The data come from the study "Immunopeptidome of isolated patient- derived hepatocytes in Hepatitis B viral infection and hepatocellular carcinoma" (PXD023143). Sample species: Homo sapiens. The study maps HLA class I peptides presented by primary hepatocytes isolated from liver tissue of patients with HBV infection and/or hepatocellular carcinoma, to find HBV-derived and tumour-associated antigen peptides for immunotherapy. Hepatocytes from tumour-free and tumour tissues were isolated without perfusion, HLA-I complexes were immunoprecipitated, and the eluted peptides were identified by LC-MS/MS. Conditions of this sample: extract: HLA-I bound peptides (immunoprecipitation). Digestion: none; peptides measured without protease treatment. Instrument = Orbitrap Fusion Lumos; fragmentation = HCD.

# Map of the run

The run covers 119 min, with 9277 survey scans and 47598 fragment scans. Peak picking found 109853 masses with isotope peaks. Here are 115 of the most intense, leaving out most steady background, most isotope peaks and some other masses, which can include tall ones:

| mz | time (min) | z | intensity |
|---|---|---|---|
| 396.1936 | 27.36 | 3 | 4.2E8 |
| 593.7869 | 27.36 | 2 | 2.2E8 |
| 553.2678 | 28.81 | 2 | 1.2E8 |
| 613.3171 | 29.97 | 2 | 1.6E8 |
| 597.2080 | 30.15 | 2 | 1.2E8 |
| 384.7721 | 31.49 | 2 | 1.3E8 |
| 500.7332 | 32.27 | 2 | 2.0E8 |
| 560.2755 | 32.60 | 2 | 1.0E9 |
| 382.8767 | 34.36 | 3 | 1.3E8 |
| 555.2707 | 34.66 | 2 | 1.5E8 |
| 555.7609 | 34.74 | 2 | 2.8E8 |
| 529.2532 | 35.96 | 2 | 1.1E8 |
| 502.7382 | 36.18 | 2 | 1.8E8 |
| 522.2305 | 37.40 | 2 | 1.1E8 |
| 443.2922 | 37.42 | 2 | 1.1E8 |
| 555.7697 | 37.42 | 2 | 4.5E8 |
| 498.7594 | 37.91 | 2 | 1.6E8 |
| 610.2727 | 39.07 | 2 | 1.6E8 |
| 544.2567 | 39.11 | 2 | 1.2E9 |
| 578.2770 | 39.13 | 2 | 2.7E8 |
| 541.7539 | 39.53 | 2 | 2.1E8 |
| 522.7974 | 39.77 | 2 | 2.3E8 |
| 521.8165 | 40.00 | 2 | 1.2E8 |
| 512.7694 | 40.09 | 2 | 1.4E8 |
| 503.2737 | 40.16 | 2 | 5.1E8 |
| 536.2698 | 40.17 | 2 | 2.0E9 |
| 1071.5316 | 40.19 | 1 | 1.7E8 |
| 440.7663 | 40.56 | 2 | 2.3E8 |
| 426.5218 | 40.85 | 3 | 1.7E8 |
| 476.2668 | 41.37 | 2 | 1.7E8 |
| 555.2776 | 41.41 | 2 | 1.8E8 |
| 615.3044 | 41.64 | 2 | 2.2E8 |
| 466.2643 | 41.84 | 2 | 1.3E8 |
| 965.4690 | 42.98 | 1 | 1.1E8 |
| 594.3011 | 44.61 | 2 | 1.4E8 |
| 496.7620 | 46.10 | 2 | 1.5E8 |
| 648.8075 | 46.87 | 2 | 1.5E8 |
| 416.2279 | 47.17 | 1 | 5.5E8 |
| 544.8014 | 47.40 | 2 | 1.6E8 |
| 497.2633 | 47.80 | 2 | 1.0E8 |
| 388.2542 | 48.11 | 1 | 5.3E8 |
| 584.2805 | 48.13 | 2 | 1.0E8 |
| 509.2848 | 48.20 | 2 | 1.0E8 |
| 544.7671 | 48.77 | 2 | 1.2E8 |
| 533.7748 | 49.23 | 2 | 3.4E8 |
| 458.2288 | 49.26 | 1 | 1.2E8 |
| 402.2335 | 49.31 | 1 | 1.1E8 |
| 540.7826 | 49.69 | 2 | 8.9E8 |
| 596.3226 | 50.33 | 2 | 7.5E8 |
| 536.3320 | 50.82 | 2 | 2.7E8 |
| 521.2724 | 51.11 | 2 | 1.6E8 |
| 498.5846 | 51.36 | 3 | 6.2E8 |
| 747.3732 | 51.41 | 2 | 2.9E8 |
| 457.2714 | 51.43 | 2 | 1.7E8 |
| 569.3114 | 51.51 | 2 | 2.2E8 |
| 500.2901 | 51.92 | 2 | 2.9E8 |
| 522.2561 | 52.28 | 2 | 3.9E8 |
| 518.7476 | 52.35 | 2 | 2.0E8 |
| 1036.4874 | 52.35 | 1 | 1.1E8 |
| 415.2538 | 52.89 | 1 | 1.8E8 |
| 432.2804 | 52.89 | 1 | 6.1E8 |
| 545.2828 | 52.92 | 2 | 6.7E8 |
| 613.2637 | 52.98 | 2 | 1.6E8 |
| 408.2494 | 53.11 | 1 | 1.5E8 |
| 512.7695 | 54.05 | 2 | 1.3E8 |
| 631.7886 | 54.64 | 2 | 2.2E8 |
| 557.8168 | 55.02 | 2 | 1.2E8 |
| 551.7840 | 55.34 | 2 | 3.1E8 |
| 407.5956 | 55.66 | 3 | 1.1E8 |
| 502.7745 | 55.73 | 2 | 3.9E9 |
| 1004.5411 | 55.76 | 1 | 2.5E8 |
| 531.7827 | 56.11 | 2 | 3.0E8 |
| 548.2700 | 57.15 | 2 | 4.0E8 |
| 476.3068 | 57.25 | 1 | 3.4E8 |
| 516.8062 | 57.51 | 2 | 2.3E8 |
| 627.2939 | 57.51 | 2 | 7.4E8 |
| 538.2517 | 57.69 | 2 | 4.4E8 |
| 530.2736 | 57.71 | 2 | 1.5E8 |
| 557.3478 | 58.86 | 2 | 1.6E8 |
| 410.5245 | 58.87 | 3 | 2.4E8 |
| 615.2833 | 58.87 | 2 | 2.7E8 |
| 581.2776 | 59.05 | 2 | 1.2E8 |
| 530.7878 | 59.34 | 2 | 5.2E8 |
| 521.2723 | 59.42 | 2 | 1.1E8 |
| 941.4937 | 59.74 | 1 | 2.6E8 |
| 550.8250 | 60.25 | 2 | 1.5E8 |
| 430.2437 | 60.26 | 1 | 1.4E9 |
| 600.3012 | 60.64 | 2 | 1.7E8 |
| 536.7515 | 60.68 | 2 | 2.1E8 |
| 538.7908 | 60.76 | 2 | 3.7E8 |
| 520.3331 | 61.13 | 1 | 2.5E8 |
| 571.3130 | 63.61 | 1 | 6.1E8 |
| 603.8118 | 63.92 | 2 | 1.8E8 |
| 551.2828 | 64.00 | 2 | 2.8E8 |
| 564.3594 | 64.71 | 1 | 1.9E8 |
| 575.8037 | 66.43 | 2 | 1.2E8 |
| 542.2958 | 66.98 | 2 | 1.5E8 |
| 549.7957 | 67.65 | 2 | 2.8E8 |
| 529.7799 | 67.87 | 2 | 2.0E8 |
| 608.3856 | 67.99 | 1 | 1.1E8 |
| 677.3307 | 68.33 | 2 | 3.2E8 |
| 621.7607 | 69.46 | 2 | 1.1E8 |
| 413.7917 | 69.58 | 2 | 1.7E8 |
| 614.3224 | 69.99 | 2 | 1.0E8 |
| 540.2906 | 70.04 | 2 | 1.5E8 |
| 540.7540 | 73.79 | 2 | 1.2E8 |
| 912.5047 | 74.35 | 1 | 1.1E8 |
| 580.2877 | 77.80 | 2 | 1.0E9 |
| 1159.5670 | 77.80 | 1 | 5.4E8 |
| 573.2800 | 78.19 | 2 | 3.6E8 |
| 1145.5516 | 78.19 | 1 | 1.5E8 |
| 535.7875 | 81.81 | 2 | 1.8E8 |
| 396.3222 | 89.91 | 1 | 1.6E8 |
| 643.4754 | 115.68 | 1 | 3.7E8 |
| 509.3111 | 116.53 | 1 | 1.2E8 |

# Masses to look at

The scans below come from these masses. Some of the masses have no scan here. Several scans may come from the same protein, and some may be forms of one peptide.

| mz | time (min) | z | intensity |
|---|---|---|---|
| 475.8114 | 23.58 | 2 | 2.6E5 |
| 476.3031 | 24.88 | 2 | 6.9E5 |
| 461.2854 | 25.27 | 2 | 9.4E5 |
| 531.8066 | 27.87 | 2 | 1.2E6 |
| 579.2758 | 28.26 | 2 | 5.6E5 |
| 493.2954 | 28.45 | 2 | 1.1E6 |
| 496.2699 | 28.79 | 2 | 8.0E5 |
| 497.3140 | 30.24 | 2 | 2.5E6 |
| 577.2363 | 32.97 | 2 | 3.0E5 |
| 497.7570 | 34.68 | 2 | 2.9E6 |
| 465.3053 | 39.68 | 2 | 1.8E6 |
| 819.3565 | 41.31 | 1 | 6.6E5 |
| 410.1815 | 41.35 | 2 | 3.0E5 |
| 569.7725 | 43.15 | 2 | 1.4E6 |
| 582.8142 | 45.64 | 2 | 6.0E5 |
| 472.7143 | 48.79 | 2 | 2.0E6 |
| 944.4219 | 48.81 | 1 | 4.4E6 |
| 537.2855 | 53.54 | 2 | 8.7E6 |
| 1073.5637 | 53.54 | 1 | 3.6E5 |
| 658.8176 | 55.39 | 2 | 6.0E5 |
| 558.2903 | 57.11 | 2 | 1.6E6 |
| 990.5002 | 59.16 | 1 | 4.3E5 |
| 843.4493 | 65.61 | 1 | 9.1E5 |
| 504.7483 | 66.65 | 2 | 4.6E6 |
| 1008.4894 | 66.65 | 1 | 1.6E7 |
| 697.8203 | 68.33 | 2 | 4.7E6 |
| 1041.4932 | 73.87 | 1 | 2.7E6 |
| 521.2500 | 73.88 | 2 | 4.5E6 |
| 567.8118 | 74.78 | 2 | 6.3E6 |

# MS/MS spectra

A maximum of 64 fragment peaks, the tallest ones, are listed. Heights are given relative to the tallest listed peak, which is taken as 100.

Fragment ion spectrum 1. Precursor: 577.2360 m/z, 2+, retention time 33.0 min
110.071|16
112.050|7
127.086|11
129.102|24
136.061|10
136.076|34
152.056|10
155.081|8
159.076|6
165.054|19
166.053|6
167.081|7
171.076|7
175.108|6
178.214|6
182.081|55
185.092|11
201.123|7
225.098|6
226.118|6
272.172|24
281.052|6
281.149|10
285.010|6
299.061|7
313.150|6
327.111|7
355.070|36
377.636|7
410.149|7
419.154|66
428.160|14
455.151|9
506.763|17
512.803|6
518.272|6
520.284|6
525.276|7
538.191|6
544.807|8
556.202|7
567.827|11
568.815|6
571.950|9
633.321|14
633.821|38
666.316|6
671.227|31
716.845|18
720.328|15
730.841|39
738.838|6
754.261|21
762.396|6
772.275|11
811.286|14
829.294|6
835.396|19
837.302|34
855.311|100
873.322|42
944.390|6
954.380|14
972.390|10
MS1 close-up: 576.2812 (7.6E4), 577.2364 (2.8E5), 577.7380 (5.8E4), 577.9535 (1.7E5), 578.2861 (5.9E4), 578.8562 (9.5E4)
Top candidate: HSDDTDTTVY
Confidence: very high
From: Vascular endothelial growth factor receptor 2 (KDR, P35968)
Ions assigned: {"H immonium": 110.071, "Y immonium": 136.076, "y1": 182.081, "b2": 225.098, "y2": 281.149, "b6-18^2+": 327.111, "b7-18^2+": 377.636, "b8-18^2+": 428.160, "b4": 455.151, "b5-18": 538.191, "b5": 556.202, "b6": 671.227, "b7-18": 754.261, "b7": 772.275, "b8-18": 855.311, "b8": 873.322, "a9": 944.390, "b9-18": 954.380, "b9": 972.390}

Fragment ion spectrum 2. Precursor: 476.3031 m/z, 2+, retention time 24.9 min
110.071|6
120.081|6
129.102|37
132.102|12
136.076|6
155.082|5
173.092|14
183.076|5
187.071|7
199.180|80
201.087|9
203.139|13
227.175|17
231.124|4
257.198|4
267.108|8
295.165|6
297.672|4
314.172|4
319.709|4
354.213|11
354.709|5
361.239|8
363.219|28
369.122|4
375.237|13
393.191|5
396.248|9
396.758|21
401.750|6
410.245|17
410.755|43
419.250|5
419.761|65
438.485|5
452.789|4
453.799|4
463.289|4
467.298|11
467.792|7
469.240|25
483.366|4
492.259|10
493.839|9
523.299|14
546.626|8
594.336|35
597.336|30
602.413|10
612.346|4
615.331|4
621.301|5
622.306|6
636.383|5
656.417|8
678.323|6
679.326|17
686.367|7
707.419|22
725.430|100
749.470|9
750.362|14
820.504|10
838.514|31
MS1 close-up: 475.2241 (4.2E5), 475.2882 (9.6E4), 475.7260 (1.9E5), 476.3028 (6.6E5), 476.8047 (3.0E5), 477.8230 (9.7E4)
Top candidate: LLKKHEAL
Confidence: very high
From: Spectrin alpha chain, non-erythrocytic 1 (SPTAN1, Q13813)
Ions assigned: {"H immonium": 110.071, "y1": 132.102, "internal EA-28": 173.092, "internal EA-18": 183.076, "a2": 199.180, "internal EA": 201.087, "y2": 203.139, "b2": 227.175, "internal KK": 257.198, "internal HE": 267.108, "y3-18": 314.172, "y6-18^2+": 354.213, "y6-17^2+": 354.709, "y6^2+": 363.219, "b6^2+": 375.237, "b7-18^2+": 401.750, "b7^2+": 410.755, "y7^2+": 419.761, "prec-18^2+": 467.298, "prec-17^2+": 467.792, "y4": 469.240, "b4": 483.366, "internal KKHE": 523.299, "y5": 597.336, "b5-18": 602.413, "y6-18": 707.419, "y6": 725.430, "b6": 749.470, "b7": 820.504, "y7": 838.514}

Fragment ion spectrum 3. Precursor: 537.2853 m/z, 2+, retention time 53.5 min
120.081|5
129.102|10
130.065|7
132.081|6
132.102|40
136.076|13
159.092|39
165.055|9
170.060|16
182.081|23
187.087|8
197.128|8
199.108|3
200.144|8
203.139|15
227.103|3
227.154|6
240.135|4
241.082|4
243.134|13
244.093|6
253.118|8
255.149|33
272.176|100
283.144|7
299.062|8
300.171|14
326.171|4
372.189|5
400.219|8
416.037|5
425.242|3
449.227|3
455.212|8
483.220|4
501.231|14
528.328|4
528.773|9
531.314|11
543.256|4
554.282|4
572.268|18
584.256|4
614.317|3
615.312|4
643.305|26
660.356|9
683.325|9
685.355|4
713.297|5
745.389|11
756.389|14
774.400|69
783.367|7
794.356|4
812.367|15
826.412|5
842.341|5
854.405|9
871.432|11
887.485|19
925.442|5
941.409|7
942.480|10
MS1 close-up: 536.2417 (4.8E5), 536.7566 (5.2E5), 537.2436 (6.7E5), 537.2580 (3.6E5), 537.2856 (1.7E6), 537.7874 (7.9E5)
Top candidate: WINEKEAAL
Confidence: very high
From: Spectrin alpha chain, non-erythrocytic 1 (SPTAN1, Q13813)
Ions assigned: {"y1": 132.102, "W immonium": 159.092, "y2": 203.139, "internal NE": 244.093, "a2": 272.176, "b2": 300.171, "internal NEK": 372.189, "internal KEAA": 400.219, "internal NEKE": 501.231, "prec-17^2+": 528.773, "y5": 531.314, "b4": 543.256, "y6": 660.356, "y7-18": 756.389, "y7": 774.400, "b6-17": 783.367, "b7-17": 854.405, "b7": 871.432, "y8": 887.485, "b8-17": 925.442}

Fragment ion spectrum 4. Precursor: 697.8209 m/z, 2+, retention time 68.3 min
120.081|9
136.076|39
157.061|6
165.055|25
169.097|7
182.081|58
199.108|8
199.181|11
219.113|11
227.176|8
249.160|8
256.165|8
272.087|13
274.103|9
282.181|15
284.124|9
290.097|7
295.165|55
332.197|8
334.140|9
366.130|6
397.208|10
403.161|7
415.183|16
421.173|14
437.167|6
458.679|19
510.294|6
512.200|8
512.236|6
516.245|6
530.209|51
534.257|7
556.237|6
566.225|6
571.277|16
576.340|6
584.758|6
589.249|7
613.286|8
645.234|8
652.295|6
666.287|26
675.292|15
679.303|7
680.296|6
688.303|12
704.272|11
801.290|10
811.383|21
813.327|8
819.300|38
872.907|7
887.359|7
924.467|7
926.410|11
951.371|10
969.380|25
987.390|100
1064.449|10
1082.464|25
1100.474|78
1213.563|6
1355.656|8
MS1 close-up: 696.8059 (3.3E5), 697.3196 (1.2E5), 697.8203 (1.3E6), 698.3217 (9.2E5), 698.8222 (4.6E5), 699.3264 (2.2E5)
Top candidate: SSDPTTDDPALLY
Confidence: very high
From: Membrane progestin receptor alpha (PAQR7, Q86WK9)
Ions assigned: {"Y immonium": 136.076, "b2-18": 157.061, "internal PA": 169.097, "y1": 182.081, "internal PT": 199.108, "internal LL-28": 199.181, "internal LL": 227.176, "b3-18": 272.087, "internal PAL": 282.181, "internal DPA": 284.124, "b3": 290.097, "y2": 295.165, "internal DPAL": 397.208, "internal DPTT": 415.183, "internal PTTDD": 530.209, "y5": 576.340, "b6": 589.249, "b7": 704.272, "b8-18": 801.290, "b8": 819.300, "b10-18": 969.380, "b10": 987.390, "b11-18": 1082.464, "b11": 1100.474, "b12": 1213.563}

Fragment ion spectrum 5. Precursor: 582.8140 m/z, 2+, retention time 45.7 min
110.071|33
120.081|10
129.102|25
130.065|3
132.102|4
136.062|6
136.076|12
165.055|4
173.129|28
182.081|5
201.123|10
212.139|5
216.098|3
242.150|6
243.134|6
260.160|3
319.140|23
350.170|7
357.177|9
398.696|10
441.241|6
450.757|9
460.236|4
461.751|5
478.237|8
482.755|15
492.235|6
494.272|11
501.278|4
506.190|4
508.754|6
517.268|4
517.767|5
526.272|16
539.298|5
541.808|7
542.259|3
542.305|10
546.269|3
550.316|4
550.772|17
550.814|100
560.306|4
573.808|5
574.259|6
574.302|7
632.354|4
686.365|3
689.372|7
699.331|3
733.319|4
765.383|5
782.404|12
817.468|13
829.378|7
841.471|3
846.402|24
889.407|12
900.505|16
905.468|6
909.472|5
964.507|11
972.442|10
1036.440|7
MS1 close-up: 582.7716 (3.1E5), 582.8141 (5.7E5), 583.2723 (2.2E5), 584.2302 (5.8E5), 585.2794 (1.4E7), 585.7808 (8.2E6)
Top candidate: SLM(+15.99)KRWSQL
Confidence: very high
From: Spectrin alpha chain, non-erythrocytic 1 (SPTAN1, Q13813)
Ions assigned: {"y1": 132.102, "a2": 173.129, "b2": 201.123, "y2-18": 242.150, "y2-17": 243.134, "y2": 260.160, "y7-64^2+": 450.757, "y7^2+": 482.755, "b8-17^2+": 508.754, "b8^2+": 517.268, "b8^2+ M+1": 517.767, "y8^2+": 539.298, "prec-64^2+": 550.814, "prec-18^2+": 573.808, "prec-17^2+": 574.302, "b5": 632.354, "y5": 689.372, "y6": 817.468, "b7-64": 841.471, "y7-64": 900.505, "b7": 905.468, "y7": 964.507}
Further peaks fit a co-eluting peptide: KM(+15.99)DDLNLHY/2 at m/z 582.77, with y1 182.081, y2 319.140, b4 506.190, y4 546.269, b6 733.319, b7 846.402, y7 889.407, y8 1036.440

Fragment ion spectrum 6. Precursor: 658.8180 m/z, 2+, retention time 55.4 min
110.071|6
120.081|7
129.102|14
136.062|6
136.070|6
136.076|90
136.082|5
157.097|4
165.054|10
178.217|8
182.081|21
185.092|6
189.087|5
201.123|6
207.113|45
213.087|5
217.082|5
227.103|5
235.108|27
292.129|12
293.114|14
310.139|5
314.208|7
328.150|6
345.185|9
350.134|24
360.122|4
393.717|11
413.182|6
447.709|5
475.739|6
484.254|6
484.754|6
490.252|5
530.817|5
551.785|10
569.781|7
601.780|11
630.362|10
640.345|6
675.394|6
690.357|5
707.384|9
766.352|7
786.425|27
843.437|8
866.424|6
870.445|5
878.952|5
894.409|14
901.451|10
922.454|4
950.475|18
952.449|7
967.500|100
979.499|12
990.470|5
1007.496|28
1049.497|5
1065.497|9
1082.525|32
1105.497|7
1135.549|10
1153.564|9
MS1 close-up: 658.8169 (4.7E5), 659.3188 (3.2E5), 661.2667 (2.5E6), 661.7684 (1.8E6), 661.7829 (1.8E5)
Top candidate: YADPYRQLQY
Confidence: very high
From: Catenin delta-2 (CTNND2, Q9UQB3)
Ions assigned: {"Y immonium": 136.076, "y1": 182.081, "internal DP-28": 185.092, "a2": 207.113, "internal DP": 213.087, "b2": 235.108, "y2-18": 292.129, "y2-17": 293.114, "y2": 310.139, "b3": 350.134, "b7^2+": 447.709, "y7-17^2+": 475.739, "y7^2+": 484.254, "y7^2+ M+1": 484.754, "y5-17": 690.357, "y5": 707.384, "b6": 766.352, "internal PYRQLQ": 786.425, "y6": 870.445, "b7": 894.409, "y7-17": 950.475, "y7": 967.500, "a8": 979.499, "b8-17": 990.470, "b8": 1007.496, "y8-17": 1065.497, "y8": 1082.525, "b9": 1135.549, "y9": 1153.564}

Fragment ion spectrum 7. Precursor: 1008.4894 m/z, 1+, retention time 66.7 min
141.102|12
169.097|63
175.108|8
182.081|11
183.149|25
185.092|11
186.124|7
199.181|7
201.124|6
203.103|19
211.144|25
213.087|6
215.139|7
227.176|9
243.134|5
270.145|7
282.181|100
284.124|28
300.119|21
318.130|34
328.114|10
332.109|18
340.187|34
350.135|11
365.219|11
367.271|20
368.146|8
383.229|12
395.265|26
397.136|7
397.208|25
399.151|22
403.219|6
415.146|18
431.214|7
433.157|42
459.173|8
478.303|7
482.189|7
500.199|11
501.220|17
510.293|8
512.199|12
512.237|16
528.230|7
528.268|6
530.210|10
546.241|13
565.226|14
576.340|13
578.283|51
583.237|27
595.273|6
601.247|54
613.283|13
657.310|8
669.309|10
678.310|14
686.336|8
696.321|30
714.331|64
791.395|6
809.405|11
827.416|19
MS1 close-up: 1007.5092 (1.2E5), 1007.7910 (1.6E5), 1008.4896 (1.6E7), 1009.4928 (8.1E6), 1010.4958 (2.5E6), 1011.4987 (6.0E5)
Relative to scan 4, the neutral mass is about 386.15 Da lighter. Shared peaks include scan 4's y1 and y5. Shifted by that mass: that scan's b6 to 203.103 (b2 here), b7 to 318.130 (b3 here), b8 to 433.157 (b4 here), b10 to 601.247 (b6 here), b11 to 714.331 (b7 here).
Top candidate: TTDDPALLY
Confidence: high
From: Membrane progestin receptor alpha (PAQR7, Q86WK9)
Ions assigned: {"a2": 175.108, "y1": 182.081, "b2": 203.103, "internal PAL": 282.181, "internal DPA": 284.124, "b3": 318.130, "internal DDP": 328.114, "internal TDD": 332.109, "internal PALL": 395.265, "internal DPAL": 397.208, "internal DDPA": 399.151, "b4-18": 415.146, "b4": 433.157, "b5-18": 512.199, "b5": 530.210, "y5": 576.340, "b6-18": 583.237, "b6": 601.247, "a7": 686.336, "b7-18": 696.321, "b7": 714.331, "b8-18": 809.405, "b8": 827.416}

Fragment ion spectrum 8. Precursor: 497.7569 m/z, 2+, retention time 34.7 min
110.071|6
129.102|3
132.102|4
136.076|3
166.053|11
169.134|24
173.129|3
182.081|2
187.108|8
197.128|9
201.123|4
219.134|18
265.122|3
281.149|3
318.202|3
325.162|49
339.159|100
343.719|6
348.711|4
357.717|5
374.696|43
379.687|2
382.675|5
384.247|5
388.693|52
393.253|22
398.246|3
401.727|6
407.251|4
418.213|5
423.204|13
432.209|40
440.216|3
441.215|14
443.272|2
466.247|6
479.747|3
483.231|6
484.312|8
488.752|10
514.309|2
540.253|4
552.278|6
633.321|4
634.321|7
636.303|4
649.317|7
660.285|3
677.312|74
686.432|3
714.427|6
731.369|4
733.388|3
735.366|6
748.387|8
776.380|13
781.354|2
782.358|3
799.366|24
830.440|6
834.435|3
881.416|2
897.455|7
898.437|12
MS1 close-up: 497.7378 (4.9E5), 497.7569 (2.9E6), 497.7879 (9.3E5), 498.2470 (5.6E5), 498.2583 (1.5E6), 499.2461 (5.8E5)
Top candidate: PNRDGHVSL
Confidence: very high
From: Spectrin alpha chain, non-erythrocytic 1 (SPTAN1, Q13813)
Ions assigned: {"H immonium": 110.071, "y1": 132.102, "internal VS": 187.108, "y2-18": 201.123, "y2": 219.134, "y3": 318.202, "b6^2+": 339.159, "b7-18^2+": 379.687, "b7^2+": 388.693, "b8-18^2+": 423.204, "b8^2+": 432.209, "b4": 483.231, "prec-18^2+": 488.752, "b5": 540.253, "a6": 649.317, "b6-17": 660.285, "b6": 677.312, "a7": 748.387, "b7": 776.380, "y8": 897.455}

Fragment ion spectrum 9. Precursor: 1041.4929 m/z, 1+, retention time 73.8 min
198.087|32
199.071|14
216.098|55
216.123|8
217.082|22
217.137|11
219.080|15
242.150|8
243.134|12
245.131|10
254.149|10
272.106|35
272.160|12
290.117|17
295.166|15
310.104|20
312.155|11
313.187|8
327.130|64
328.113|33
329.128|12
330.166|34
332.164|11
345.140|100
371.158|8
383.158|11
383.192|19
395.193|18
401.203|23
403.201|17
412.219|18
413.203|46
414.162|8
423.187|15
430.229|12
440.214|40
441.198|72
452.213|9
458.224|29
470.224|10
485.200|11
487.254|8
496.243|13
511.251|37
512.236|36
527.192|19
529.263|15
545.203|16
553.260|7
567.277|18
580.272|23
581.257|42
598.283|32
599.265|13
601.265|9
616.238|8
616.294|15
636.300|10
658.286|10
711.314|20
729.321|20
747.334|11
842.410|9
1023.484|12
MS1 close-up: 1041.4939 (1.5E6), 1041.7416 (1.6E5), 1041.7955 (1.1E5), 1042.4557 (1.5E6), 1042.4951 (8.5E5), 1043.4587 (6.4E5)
Top candidate: QSEIASMLY
Confidence: very high
From: KN motif and ankyrin repeat domain-containing protein 2 (KANK2, Q63ZY3)
Ions assigned: {"b2": 216.098, "internal IAS-18": 254.149, "internal ASM-18": 272.106, "internal IAS": 272.160, "internal ASM": 290.117, "y2": 295.166, "internal SEI-18": 312.155, "internal SEI": 330.166, "internal SML": 332.164, "b3": 345.140, "internal SEIA": 401.203, "internal IASM": 403.201, "a4": 430.229, "b4-18": 440.214, "b4-17": 441.198, "b4": 458.224, "b5-18": 511.251, "b5-17": 512.236, "b5": 529.263, "b6-18": 598.283, "b6-17": 599.265, "b6": 616.294, "b7-18": 729.321, "b7": 747.334, "b8-18": 842.410, "prec-18": 1023.484}

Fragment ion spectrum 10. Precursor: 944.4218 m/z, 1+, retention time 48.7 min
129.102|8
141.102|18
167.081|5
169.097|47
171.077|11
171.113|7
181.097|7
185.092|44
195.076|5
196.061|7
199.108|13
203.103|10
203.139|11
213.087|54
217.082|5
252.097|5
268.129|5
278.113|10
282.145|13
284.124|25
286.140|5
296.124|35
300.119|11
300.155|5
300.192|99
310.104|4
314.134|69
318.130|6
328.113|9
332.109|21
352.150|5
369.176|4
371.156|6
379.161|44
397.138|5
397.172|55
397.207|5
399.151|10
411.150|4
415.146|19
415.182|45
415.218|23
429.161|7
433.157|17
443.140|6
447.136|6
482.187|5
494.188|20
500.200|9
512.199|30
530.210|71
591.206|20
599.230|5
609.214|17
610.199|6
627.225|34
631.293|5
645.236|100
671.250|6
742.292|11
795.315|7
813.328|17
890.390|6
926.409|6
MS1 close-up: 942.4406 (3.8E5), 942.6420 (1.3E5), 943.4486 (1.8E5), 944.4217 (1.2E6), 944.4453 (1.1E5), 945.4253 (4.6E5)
Top candidate: DPTTDDPAL
Confidence: very high
From: Membrane progestin receptor alpha (PAQR7, Q86WK9)
Ions assigned: {"internal PA-28": 141.102, "internal PA": 169.097, "internal PT-28": 171.113, "internal PT-18": 181.097, "a2": 185.092, "internal PT": 199.108, "internal TT": 203.103, "y2": 203.139, "b2": 213.087, "internal TD": 217.082, "internal PTT-18": 282.145, "internal DPA": 284.124, "a3": 286.140, "internal TTD-18": 300.119, "internal PTT": 300.155, "y3": 300.192, "b3": 314.134, "internal TTD": 318.130, "internal DDP": 328.113, "internal TDD": 332.109, "b4-18": 397.172, "y4-18": 397.207, "internal DDPA": 399.151, "b4": 415.182, "y4": 415.218, "internal TDDP": 429.161, "internal TTDD": 433.157, "b5-18": 512.199, "b5": 530.210, "b6-18": 627.225, "y6": 631.293, "b6": 645.236, "b7": 742.292, "b8-18": 795.315, "b8": 813.328, "prec-18": 926.409}

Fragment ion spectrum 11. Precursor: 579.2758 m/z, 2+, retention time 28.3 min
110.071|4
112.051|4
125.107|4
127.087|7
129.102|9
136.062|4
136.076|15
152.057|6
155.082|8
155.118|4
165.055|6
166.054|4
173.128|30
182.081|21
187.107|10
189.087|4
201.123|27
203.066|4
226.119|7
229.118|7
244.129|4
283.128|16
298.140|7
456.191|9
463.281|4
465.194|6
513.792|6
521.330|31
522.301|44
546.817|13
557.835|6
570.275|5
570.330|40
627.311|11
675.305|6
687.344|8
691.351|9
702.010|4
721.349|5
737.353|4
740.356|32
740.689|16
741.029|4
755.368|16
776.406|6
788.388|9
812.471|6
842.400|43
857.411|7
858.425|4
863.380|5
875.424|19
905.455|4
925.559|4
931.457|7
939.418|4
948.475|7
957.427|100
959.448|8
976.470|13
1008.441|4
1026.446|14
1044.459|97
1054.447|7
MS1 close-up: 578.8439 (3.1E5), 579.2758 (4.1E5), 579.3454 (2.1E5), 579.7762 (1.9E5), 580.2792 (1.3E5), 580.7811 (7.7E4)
Top candidate: LSDSQRTSTY
Confidence: very high
From: Rho GTPase-activating protein 25 (ARHGAP25, P42331)
Ions assigned: {"Y immonium": 136.076, "a2": 173.128, "y1": 182.081, "internal TS": 189.087, "b2": 201.123, "internal SD": 203.066, "y2": 283.128, "b3-18": 298.140, "prec-18^2+": 570.275, "y5": 627.311, "b6": 687.344, "y6-18": 737.353, "y6": 755.368, "b7": 788.388, "y7": 842.400, "b8-18": 857.411, "b8": 875.424, "y8-18": 939.418, "a9": 948.475, "y8": 957.427, "b9-17": 959.448, "b9": 976.470, "y9-18": 1026.446, "y9": 1044.459}

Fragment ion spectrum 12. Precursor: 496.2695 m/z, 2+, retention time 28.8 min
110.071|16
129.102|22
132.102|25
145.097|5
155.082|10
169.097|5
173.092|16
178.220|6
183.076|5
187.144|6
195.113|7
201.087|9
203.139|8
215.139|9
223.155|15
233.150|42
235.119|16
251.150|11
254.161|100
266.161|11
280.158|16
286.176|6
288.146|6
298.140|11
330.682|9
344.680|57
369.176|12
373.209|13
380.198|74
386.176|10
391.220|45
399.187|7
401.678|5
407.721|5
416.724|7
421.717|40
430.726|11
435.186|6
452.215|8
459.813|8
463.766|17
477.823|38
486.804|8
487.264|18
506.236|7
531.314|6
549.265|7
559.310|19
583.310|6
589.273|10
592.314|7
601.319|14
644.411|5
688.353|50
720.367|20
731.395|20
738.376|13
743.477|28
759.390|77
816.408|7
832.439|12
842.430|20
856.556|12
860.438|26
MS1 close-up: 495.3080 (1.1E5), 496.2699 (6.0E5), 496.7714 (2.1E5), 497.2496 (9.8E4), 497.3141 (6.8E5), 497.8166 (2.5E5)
Top candidate: RPHPAEATL
Confidence: very high
From: UBX domain-containing protein 11 (UBXN11, Q5T124)
Ions assigned: {"H immonium": 110.071, "y1": 132.102, "internal AT-28": 145.097, "internal AT-18": 155.082, "internal PA": 169.097, "internal AT": 173.092, "internal AE-18": 183.076, "internal AE": 201.087, "y2-18": 215.139, "y2": 233.150, "internal PH": 235.119, "b2": 254.161, "b5^2+": 280.158, "y3-18": 286.176, "internal PAE": 298.140, "b6^2+": 344.680, "internal PAEA": 369.176, "b3-18": 373.209, "b7^2+": 380.198, "b3": 391.220, "b8-18^2+": 421.717, "b8^2+": 430.726, "prec-18^2+": 487.264, "a5": 531.314, "b5": 559.310, "y6-18": 583.310, "y6": 601.319, "b6": 688.353, "y7-18": 720.367, "a7": 731.395, "y7": 738.376, "b7": 759.390, "a8": 832.439, "b8-18": 842.430, "b8": 860.438}

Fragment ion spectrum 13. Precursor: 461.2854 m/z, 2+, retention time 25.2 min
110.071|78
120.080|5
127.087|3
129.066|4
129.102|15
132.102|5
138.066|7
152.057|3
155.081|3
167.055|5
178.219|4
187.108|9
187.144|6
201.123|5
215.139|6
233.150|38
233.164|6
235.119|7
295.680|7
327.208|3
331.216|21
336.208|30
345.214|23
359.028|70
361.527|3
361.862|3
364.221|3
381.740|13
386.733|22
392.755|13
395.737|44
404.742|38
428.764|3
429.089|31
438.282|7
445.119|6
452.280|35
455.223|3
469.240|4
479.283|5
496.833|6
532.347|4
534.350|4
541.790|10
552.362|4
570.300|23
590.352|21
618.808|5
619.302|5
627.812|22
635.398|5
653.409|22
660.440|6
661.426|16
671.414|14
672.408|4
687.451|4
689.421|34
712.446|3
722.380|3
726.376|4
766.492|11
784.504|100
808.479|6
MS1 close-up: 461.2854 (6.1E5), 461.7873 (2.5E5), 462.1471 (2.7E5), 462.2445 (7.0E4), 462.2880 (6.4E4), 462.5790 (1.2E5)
Top candidate: HPRAKVTL
Confidence: very high
From: Intercellular adhesion molecule 1 (ICAM1, P05362)
Ions assigned: {"H immonium": 110.071, "y1": 132.102, "internal VT": 201.123, "y2-18": 215.139, "y2": 233.150, "b2": 235.119, "b5^2+": 295.680, "b6-18^2+": 336.208, "b6^2+": 345.214, "b7-18^2+": 386.733, "y7^2+": 392.755, "b7^2+": 395.737, "prec-18^2+": 452.280, "internal PRAKV": 552.362, "b5": 590.352, "internal PRAKVT": 653.409, "a6": 661.426, "b6-18": 671.414, "y6": 687.451, "b6": 689.421, "y7-18": 766.492, "y7": 784.504}

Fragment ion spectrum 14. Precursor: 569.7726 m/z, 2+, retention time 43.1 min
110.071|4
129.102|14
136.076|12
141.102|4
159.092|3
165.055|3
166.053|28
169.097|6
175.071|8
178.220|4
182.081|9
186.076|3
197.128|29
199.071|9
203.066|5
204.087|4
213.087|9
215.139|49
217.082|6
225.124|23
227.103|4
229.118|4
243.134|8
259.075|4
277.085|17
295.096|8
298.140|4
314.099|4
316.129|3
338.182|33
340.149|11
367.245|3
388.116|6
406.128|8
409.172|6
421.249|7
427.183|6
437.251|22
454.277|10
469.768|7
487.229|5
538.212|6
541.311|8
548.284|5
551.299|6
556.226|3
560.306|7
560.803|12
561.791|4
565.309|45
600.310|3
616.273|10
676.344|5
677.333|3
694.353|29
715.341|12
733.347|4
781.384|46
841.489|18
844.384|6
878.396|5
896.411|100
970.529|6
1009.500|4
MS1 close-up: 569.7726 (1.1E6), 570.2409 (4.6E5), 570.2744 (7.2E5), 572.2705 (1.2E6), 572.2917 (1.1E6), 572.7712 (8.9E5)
Top candidate: ELDSEQVRY
Confidence: very high
From: N-alpha-acetyltransferase 35, NatC auxiliary subunit (NAA35, Q5VZE5)
Ions assigned: {"Y immonium": 136.076, "internal DS-28": 175.071, "y1": 182.081, "internal SE-18": 199.071, "internal DS": 203.066, "a2": 215.139, "internal SE": 217.082, "b2-18": 225.124, "internal LD": 229.118, "b2": 243.134, "y2": 338.182, "b3-18": 340.149, "b4-18": 427.183, "y3": 437.251, "y4-17": 548.284, "b5-18": 556.226, "y4": 565.309, "y5-18": 676.344, "y5": 694.353, "y6": 781.384, "y7-18": 878.396, "y7": 896.411, "y8": 1009.500}

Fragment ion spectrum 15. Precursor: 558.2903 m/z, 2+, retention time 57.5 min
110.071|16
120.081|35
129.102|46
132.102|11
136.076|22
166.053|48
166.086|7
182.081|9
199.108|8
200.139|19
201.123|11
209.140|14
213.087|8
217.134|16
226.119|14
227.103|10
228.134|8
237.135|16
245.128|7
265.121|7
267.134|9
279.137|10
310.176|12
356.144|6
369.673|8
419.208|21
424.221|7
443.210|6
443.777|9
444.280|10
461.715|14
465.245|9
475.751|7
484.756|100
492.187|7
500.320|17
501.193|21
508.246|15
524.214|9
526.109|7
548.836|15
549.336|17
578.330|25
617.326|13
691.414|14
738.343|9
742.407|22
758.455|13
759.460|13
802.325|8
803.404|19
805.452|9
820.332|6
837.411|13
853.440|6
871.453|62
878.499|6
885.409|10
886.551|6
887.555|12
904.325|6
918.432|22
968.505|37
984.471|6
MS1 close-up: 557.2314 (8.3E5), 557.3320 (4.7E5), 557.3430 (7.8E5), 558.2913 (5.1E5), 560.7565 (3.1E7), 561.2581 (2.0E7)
Top candidate: FPEERPEVL
Confidence: very high
From: Serine/threonine-protein kinase 36 (STK36, Q9NRP7)
Ions assigned: {"F immonium": 120.081, "y1": 132.102, "a2": 217.134, "b2": 245.128, "internal PEE": 356.144, "b7^2+": 443.210, "y8-18^2+": 475.751, "y8^2+": 484.756, "internal PEERPE": 738.343, "y6": 742.407, "y7-18": 853.440, "y7": 871.453, "b7": 885.409, "y8": 968.505, "b8": 984.471}

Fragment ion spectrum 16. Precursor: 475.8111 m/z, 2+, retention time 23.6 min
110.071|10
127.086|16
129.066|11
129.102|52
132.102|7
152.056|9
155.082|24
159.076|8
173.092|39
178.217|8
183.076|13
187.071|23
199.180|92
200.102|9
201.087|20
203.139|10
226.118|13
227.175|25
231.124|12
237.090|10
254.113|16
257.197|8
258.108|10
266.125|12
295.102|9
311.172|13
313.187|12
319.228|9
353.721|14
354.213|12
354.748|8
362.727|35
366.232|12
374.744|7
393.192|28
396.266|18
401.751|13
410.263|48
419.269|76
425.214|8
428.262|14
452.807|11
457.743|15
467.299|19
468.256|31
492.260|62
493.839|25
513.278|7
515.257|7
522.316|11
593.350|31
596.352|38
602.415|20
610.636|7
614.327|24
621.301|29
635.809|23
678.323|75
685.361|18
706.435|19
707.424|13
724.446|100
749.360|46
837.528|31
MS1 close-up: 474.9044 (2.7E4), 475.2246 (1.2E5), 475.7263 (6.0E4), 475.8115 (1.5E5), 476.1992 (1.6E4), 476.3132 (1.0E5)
Top candidate: LLKKHQAL
Confidence: very high
From: Spectrin alpha chain, non-erythrocytic 1 (SPTAN1, Q13813)
Ions assigned: {"H immonium": 110.071, "y1": 132.102, "a2": 199.180, "internal QA": 200.102, "y2": 203.139, "y4-17^2+": 226.118, "b2": 227.175, "internal KK": 257.197, "internal HQ": 266.125, "y3-18": 313.187, "y6-17^2+": 354.213, "y6^2+": 362.727, "b6-17^2+": 366.232, "b6^2+": 374.744, "b7-17^2+": 401.751, "b7^2+": 410.263, "y7^2+": 419.269, "prec-17^2+": 467.299, "y4": 468.256, "internal KKHQ": 522.316, "y5": 596.352, "b5-18": 602.415, "y6-17": 707.424, "y6": 724.446, "y7": 837.528}

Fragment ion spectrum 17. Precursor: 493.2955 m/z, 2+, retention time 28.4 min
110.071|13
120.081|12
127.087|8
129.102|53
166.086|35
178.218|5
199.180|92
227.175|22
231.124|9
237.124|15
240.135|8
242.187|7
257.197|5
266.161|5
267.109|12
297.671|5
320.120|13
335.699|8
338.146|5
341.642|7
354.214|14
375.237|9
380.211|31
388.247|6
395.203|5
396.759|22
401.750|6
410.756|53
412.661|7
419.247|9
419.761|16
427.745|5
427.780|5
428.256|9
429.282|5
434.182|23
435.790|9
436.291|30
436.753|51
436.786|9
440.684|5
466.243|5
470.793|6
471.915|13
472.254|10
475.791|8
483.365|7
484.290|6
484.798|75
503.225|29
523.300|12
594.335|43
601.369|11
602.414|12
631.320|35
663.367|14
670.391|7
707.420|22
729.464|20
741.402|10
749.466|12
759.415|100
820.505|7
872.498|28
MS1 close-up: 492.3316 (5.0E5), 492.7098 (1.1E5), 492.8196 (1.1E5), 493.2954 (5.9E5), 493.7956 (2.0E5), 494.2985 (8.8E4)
Top candidate: LLKKHEAF
Confidence: very high
From: Spectrin alpha chain, non-erythrocytic 1 (SPTAN1, Q13813) (or a close relative)
Ions assigned: {"H immonium": 110.071, "F immonium": 120.081, "y1": 166.086, "a2": 199.180, "b2": 227.175, "y2": 237.124, "b4^2+": 242.187, "internal KK": 257.197, "internal KH": 266.161, "internal HE": 267.109, "internal HEA": 338.146, "b6^2+": 375.237, "y6^2+": 380.211, "internal KHE": 395.203, "b7-18^2+": 401.750, "b7^2+": 410.756, "y7-18^2+": 427.745, "y7^2+": 436.753, "internal KHEA": 466.243, "b4": 483.365, "prec-18^2+": 484.290, "y4": 503.225, "internal KKHE": 523.300, "b5-18": 602.414, "y5": 631.320, "y6-18": 741.402, "b6": 749.466, "y6": 759.415, "b7": 820.505, "y7": 872.498}

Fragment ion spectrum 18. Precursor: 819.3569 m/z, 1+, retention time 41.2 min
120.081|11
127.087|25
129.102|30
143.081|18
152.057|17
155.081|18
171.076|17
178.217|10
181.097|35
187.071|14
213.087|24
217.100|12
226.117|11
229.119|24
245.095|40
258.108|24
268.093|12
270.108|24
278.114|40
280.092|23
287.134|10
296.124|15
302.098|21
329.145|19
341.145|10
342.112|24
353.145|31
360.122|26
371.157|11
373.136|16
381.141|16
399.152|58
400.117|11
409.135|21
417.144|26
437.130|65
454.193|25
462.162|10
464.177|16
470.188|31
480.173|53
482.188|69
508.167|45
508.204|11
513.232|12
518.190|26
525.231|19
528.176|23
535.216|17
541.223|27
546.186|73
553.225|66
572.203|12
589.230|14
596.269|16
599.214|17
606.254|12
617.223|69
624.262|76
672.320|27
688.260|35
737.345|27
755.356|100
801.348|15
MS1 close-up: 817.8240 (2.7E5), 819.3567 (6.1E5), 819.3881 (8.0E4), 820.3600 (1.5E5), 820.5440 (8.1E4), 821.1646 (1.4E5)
Top candidate: M(+15.99)PDGEAAL
Confidence: very high
From: KN motif and ankyrin repeat domain-containing protein 2 (KANK2, Q63ZY3)
Ions assigned: {"b2-64": 181.097, "a2": 217.100, "b2": 245.095, "internal GEA": 258.108, "internal PDG": 270.108, "b3-64": 296.124, "internal DGE": 302.098, "internal GEAA": 329.145, "b4-64": 353.145, "b3": 360.122, "internal DGEA": 373.136, "internal PDGE": 399.152, "b4": 417.144, "internal PDGEA": 470.188, "b5-64": 482.188, "a5": 518.190, "b5-18": 528.176, "internal PDGEAA": 541.223, "b5": 546.186, "b6-64": 553.225, "a6": 589.230, "b6-18": 599.214, "b6": 617.223, "b7-64": 624.262, "y7": 672.320, "b7": 688.260, "prec-64": 755.356, "prec-18": 801.348}

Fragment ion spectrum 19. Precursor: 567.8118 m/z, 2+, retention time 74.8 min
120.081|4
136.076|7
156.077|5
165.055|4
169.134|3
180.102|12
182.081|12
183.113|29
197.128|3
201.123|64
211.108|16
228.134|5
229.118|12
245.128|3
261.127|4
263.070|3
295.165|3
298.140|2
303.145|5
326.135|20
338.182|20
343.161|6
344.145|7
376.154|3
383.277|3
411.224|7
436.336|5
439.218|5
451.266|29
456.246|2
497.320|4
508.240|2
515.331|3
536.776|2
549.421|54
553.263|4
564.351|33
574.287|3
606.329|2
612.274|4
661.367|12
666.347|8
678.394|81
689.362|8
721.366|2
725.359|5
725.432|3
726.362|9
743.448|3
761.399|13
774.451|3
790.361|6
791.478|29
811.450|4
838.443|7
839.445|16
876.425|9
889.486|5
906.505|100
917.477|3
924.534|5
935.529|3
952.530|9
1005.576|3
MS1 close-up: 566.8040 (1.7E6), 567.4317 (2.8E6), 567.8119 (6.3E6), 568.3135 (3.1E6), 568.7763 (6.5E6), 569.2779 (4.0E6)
Top candidate: EVDLNLLRY
Confidence: very high
From: FRAS1-related extracellular matrix protein 1 (FREM1, Q5H8C1)
Ions assigned: {"Y immonium": 136.076, "y1": 182.081, "a2": 201.123, "b2-18": 211.108, "internal LN": 228.134, "b2": 229.118, "b3-18": 326.135, "y2": 338.182, "internal DLN": 343.161, "b3": 344.145, "internal LLR": 383.277, "b4-18": 439.218, "y3": 451.266, "internal DLNL": 456.246, "internal NLLR": 497.320, "b5-18": 553.263, "y4": 564.351, "y5-17": 661.367, "b6-18": 666.347, "y5": 678.394, "y6-17": 774.451, "y6": 791.478, "y7-17": 889.486, "y7": 906.505, "b8-18": 935.529, "y8": 1005.576}

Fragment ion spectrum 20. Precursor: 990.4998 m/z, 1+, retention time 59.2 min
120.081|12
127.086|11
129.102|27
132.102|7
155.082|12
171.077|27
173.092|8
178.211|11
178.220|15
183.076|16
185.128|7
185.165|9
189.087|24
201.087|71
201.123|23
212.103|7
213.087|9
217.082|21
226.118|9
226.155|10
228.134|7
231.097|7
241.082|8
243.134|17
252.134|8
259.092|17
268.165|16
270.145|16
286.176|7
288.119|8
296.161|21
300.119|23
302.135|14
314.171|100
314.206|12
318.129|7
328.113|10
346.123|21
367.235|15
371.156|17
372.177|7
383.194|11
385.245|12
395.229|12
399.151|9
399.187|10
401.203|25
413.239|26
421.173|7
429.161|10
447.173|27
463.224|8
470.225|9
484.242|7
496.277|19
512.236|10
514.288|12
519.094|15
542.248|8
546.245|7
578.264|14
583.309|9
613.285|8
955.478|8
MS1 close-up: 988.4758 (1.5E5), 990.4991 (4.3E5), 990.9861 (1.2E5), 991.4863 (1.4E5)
Top candidate: EAIVTSEEL
Confidence: very high
From: Spectrin alpha chain, non-erythrocytic 1 (SPTAN1, Q13813)
Ions assigned: {"y1": 132.102, "a2": 173.092, "b2": 201.087, "y2-18": 243.134, "a3": 286.176, "internal TSE-18": 300.119, "b3": 314.171, "internal IVT": 314.206, "internal TSE": 318.129, "internal SEE-18": 328.113, "internal SEE": 346.123, "y3-18": 372.177, "a4": 385.245, "b4-18": 395.229, "b4": 413.239, "internal TSEE": 447.173, "b5-18": 496.277, "b5": 514.288, "y5": 578.264, "b6-18": 583.309}

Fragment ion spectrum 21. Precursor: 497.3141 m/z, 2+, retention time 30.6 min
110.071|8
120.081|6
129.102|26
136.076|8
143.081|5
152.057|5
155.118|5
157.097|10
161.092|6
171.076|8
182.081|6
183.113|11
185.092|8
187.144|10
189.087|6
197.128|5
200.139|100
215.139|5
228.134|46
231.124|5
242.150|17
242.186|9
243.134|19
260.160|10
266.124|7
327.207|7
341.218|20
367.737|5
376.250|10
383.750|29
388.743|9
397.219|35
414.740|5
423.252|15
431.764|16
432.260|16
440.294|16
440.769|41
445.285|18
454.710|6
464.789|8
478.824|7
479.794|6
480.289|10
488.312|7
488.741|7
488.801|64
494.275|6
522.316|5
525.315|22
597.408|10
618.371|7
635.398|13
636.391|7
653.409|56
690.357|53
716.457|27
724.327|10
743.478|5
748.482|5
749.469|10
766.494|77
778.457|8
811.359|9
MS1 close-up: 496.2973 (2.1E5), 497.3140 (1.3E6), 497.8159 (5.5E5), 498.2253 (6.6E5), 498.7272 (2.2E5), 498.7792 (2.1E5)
Top candidate: NLLKKHQL
Confidence: very high
From: Spectrin alpha chain, non-erythrocytic 1 (SPTAN1, Q13813) (or a close relative)
Ions assigned: {"H immonium": 110.071, "a2": 200.139, "b2": 228.134, "y2-18": 242.150, "internal LK": 242.186, "y2-17": 243.134, "y2": 260.160, "internal HQ": 266.124, "y5^2+": 327.207, "b3": 341.218, "b6^2+": 367.737, "y6^2+": 383.750, "y3": 397.219, "b7-17^2+": 423.252, "b7^2+": 431.764, "y7^2+": 440.294, "prec-18^2+": 488.312, "prec-17^2+": 488.801, "internal KKHQ": 522.316, "y4": 525.315, "b5": 597.408, "y5": 653.409, "b6-18": 716.457, "y6-17": 749.469, "y6": 766.494}

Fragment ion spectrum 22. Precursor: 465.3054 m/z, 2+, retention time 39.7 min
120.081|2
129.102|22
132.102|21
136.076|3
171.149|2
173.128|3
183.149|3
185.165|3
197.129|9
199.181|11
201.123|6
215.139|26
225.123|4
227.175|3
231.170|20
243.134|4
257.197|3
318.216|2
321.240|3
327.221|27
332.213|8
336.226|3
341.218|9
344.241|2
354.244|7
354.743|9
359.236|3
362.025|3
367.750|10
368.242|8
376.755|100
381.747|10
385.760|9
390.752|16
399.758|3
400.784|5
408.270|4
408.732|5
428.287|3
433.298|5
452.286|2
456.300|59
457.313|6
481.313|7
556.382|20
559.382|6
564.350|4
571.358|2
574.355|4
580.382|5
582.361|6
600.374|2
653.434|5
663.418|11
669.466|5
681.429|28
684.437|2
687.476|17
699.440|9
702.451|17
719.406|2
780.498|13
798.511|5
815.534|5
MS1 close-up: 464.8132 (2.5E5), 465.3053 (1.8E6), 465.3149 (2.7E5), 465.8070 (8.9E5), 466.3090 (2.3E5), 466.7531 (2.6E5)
Top candidate: EIKKTVVL
Confidence: high
Ions assigned: {"y1": 132.102, "internal TV-28": 173.128, "internal TV": 201.123, "a2": 215.139, "b2-18": 225.123, "y2": 231.170, "b2": 243.134, "internal KK": 257.197, "b6-18^2+": 341.218, "y6^2+": 344.241, "b7-18^2+": 390.752, "b7^2+": 399.758, "y7^2+": 400.784, "internal KTVV": 428.287, "prec-18^2+": 456.300, "internal KKTV": 457.313, "b4-18": 481.313, "y5": 559.382, "b5-18": 582.361, "b5": 600.374, "y6-18": 669.466, "b6-18": 681.429, "y6": 687.476, "b6": 699.440, "b7-18": 780.498, "b7": 798.511}

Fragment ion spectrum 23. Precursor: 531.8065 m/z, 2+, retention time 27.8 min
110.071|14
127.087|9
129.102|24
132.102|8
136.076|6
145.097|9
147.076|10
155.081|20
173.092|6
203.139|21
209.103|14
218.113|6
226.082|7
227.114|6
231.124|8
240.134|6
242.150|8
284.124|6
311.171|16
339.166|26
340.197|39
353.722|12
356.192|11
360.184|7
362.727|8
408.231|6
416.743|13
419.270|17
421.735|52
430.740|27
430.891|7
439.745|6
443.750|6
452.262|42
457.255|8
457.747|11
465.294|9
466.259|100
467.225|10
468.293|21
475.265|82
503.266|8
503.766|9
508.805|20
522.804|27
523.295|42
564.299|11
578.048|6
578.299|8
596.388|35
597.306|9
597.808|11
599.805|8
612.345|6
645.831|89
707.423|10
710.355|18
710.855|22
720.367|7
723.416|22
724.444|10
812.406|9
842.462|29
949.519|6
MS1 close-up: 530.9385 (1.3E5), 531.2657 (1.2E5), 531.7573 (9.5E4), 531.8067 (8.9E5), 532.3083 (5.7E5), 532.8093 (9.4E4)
Top candidate: (-17.03)-QNLQKKHAL
Confidence: very high
From: Spectrin alpha chain, non-erythrocytic 1 (SPTAN1, Q13813)
Ions assigned: {"H immonium": 110.071, "y1": 132.102, "y2": 203.139, "internal HA": 209.103, "b2": 226.082, "internal LQ": 242.150, "a3": 311.171, "b3": 339.166, "y3": 340.197, "internal NLQ": 356.192, "y6^2+": 362.727, "y7^2+": 419.270, "b7-18^2+": 421.735, "b7^2+": 430.740, "b8-18^2+": 457.255, "b8-17^2+": 457.747, "internal KKHA": 465.294, "b8^2+": 466.259, "b4": 467.225, "y4": 468.293, "prec-18^2+": 522.804, "prec-17^2+": 523.295, "b5-17": 578.299, "y5": 596.388, "y6-17": 707.423, "b6": 723.416, "y6": 724.444, "b7-18": 842.462}

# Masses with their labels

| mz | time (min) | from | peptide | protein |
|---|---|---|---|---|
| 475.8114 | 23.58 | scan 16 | LLKKHQAL | SPTAN1 |
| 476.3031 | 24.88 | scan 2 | LLKKHEAL | SPTAN1 |
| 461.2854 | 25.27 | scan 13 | HPRAKVTL | ICAM1 |
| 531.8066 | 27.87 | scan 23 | (-17.03)-QNLQKKHAL | SPTAN1 |
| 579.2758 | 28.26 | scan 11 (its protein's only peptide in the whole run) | LSDSQRTSTY | ARHGAP25 (rests on one peptide) |
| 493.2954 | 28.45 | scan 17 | LLKKHEAF | SPTAN1 (or a close relative) |
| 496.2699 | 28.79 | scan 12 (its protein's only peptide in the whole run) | RPHPAEATL | UBXN11 (rests on one peptide) |
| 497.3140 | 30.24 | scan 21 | NLLKKHQL | SPTAN1 (or a close relative) |
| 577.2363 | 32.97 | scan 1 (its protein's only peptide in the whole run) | HSDDTDTTVY | KDR (rests on one peptide) |
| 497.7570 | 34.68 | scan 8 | PNRDGHVSL | SPTAN1 |
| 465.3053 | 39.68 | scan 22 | EIKKTVVL | - |
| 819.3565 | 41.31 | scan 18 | M(+15.99)PDGEAAL | KANK2 |
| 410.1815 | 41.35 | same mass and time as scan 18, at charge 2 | M(+15.99)PDGEAAL | KANK2 |
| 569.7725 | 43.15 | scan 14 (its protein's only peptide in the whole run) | ELDSEQVRY | NAA35 (rests on one peptide) |
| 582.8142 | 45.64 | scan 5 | SLM(+15.99)KRWSQL | SPTAN1 |
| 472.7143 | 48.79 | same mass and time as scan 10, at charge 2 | DPTTDDPAL | PAQR7 |
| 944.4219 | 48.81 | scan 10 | DPTTDDPAL | PAQR7 |
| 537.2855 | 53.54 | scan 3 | WINEKEAAL | SPTAN1 |
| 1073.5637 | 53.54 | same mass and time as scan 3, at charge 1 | WINEKEAAL | SPTAN1 |
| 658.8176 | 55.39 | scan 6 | YADPYRQLQY | CTNND2 |
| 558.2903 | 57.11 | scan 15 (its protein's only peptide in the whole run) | FPEERPEVL | STK36 (rests on one peptide) |
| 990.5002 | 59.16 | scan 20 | EAIVTSEEL | SPTAN1 |
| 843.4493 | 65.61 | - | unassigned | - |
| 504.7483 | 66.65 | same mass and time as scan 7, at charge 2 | TTDDPALLY | PAQR7 |
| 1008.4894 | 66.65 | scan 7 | TTDDPALLY | PAQR7 |
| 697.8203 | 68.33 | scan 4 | SSDPTTDDPALLY | PAQR7 |
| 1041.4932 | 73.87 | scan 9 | QSEIASMLY | KANK2 |
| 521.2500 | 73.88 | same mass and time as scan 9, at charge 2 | QSEIASMLY | KANK2 |
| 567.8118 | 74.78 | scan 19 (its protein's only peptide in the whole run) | EVDLNLLRY | FREM1 (rests on one peptide) |

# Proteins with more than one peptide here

- Scans 2, 3, 5, 8, 16, 17, 20, 21 and 23: 9 peptides of Spectrin alpha chain, non-erythrocytic 1 (SPTAN1, Q13813). These scans cover residues 169-177, 714-722, 822-829, 928-935, 1106-1114, 1695-1702, 1908-1915, 2060-2068 and 2380-2388 of its 2472 residues. 2 of the peptides could also come from a close relative.
- Scans 4, 7 and 10: 3 peptides of Membrane progestin receptor alpha (PAQR7, Q86WK9). These scans cover residues 228-240 of its 346 residues.
- Scans 9 and 18: 2 peptides of KN motif and ankyrin repeat domain-containing protein 2 (KANK2, Q63ZY3). These scans cover residues 278-285 and 818-826 of its 851 residues.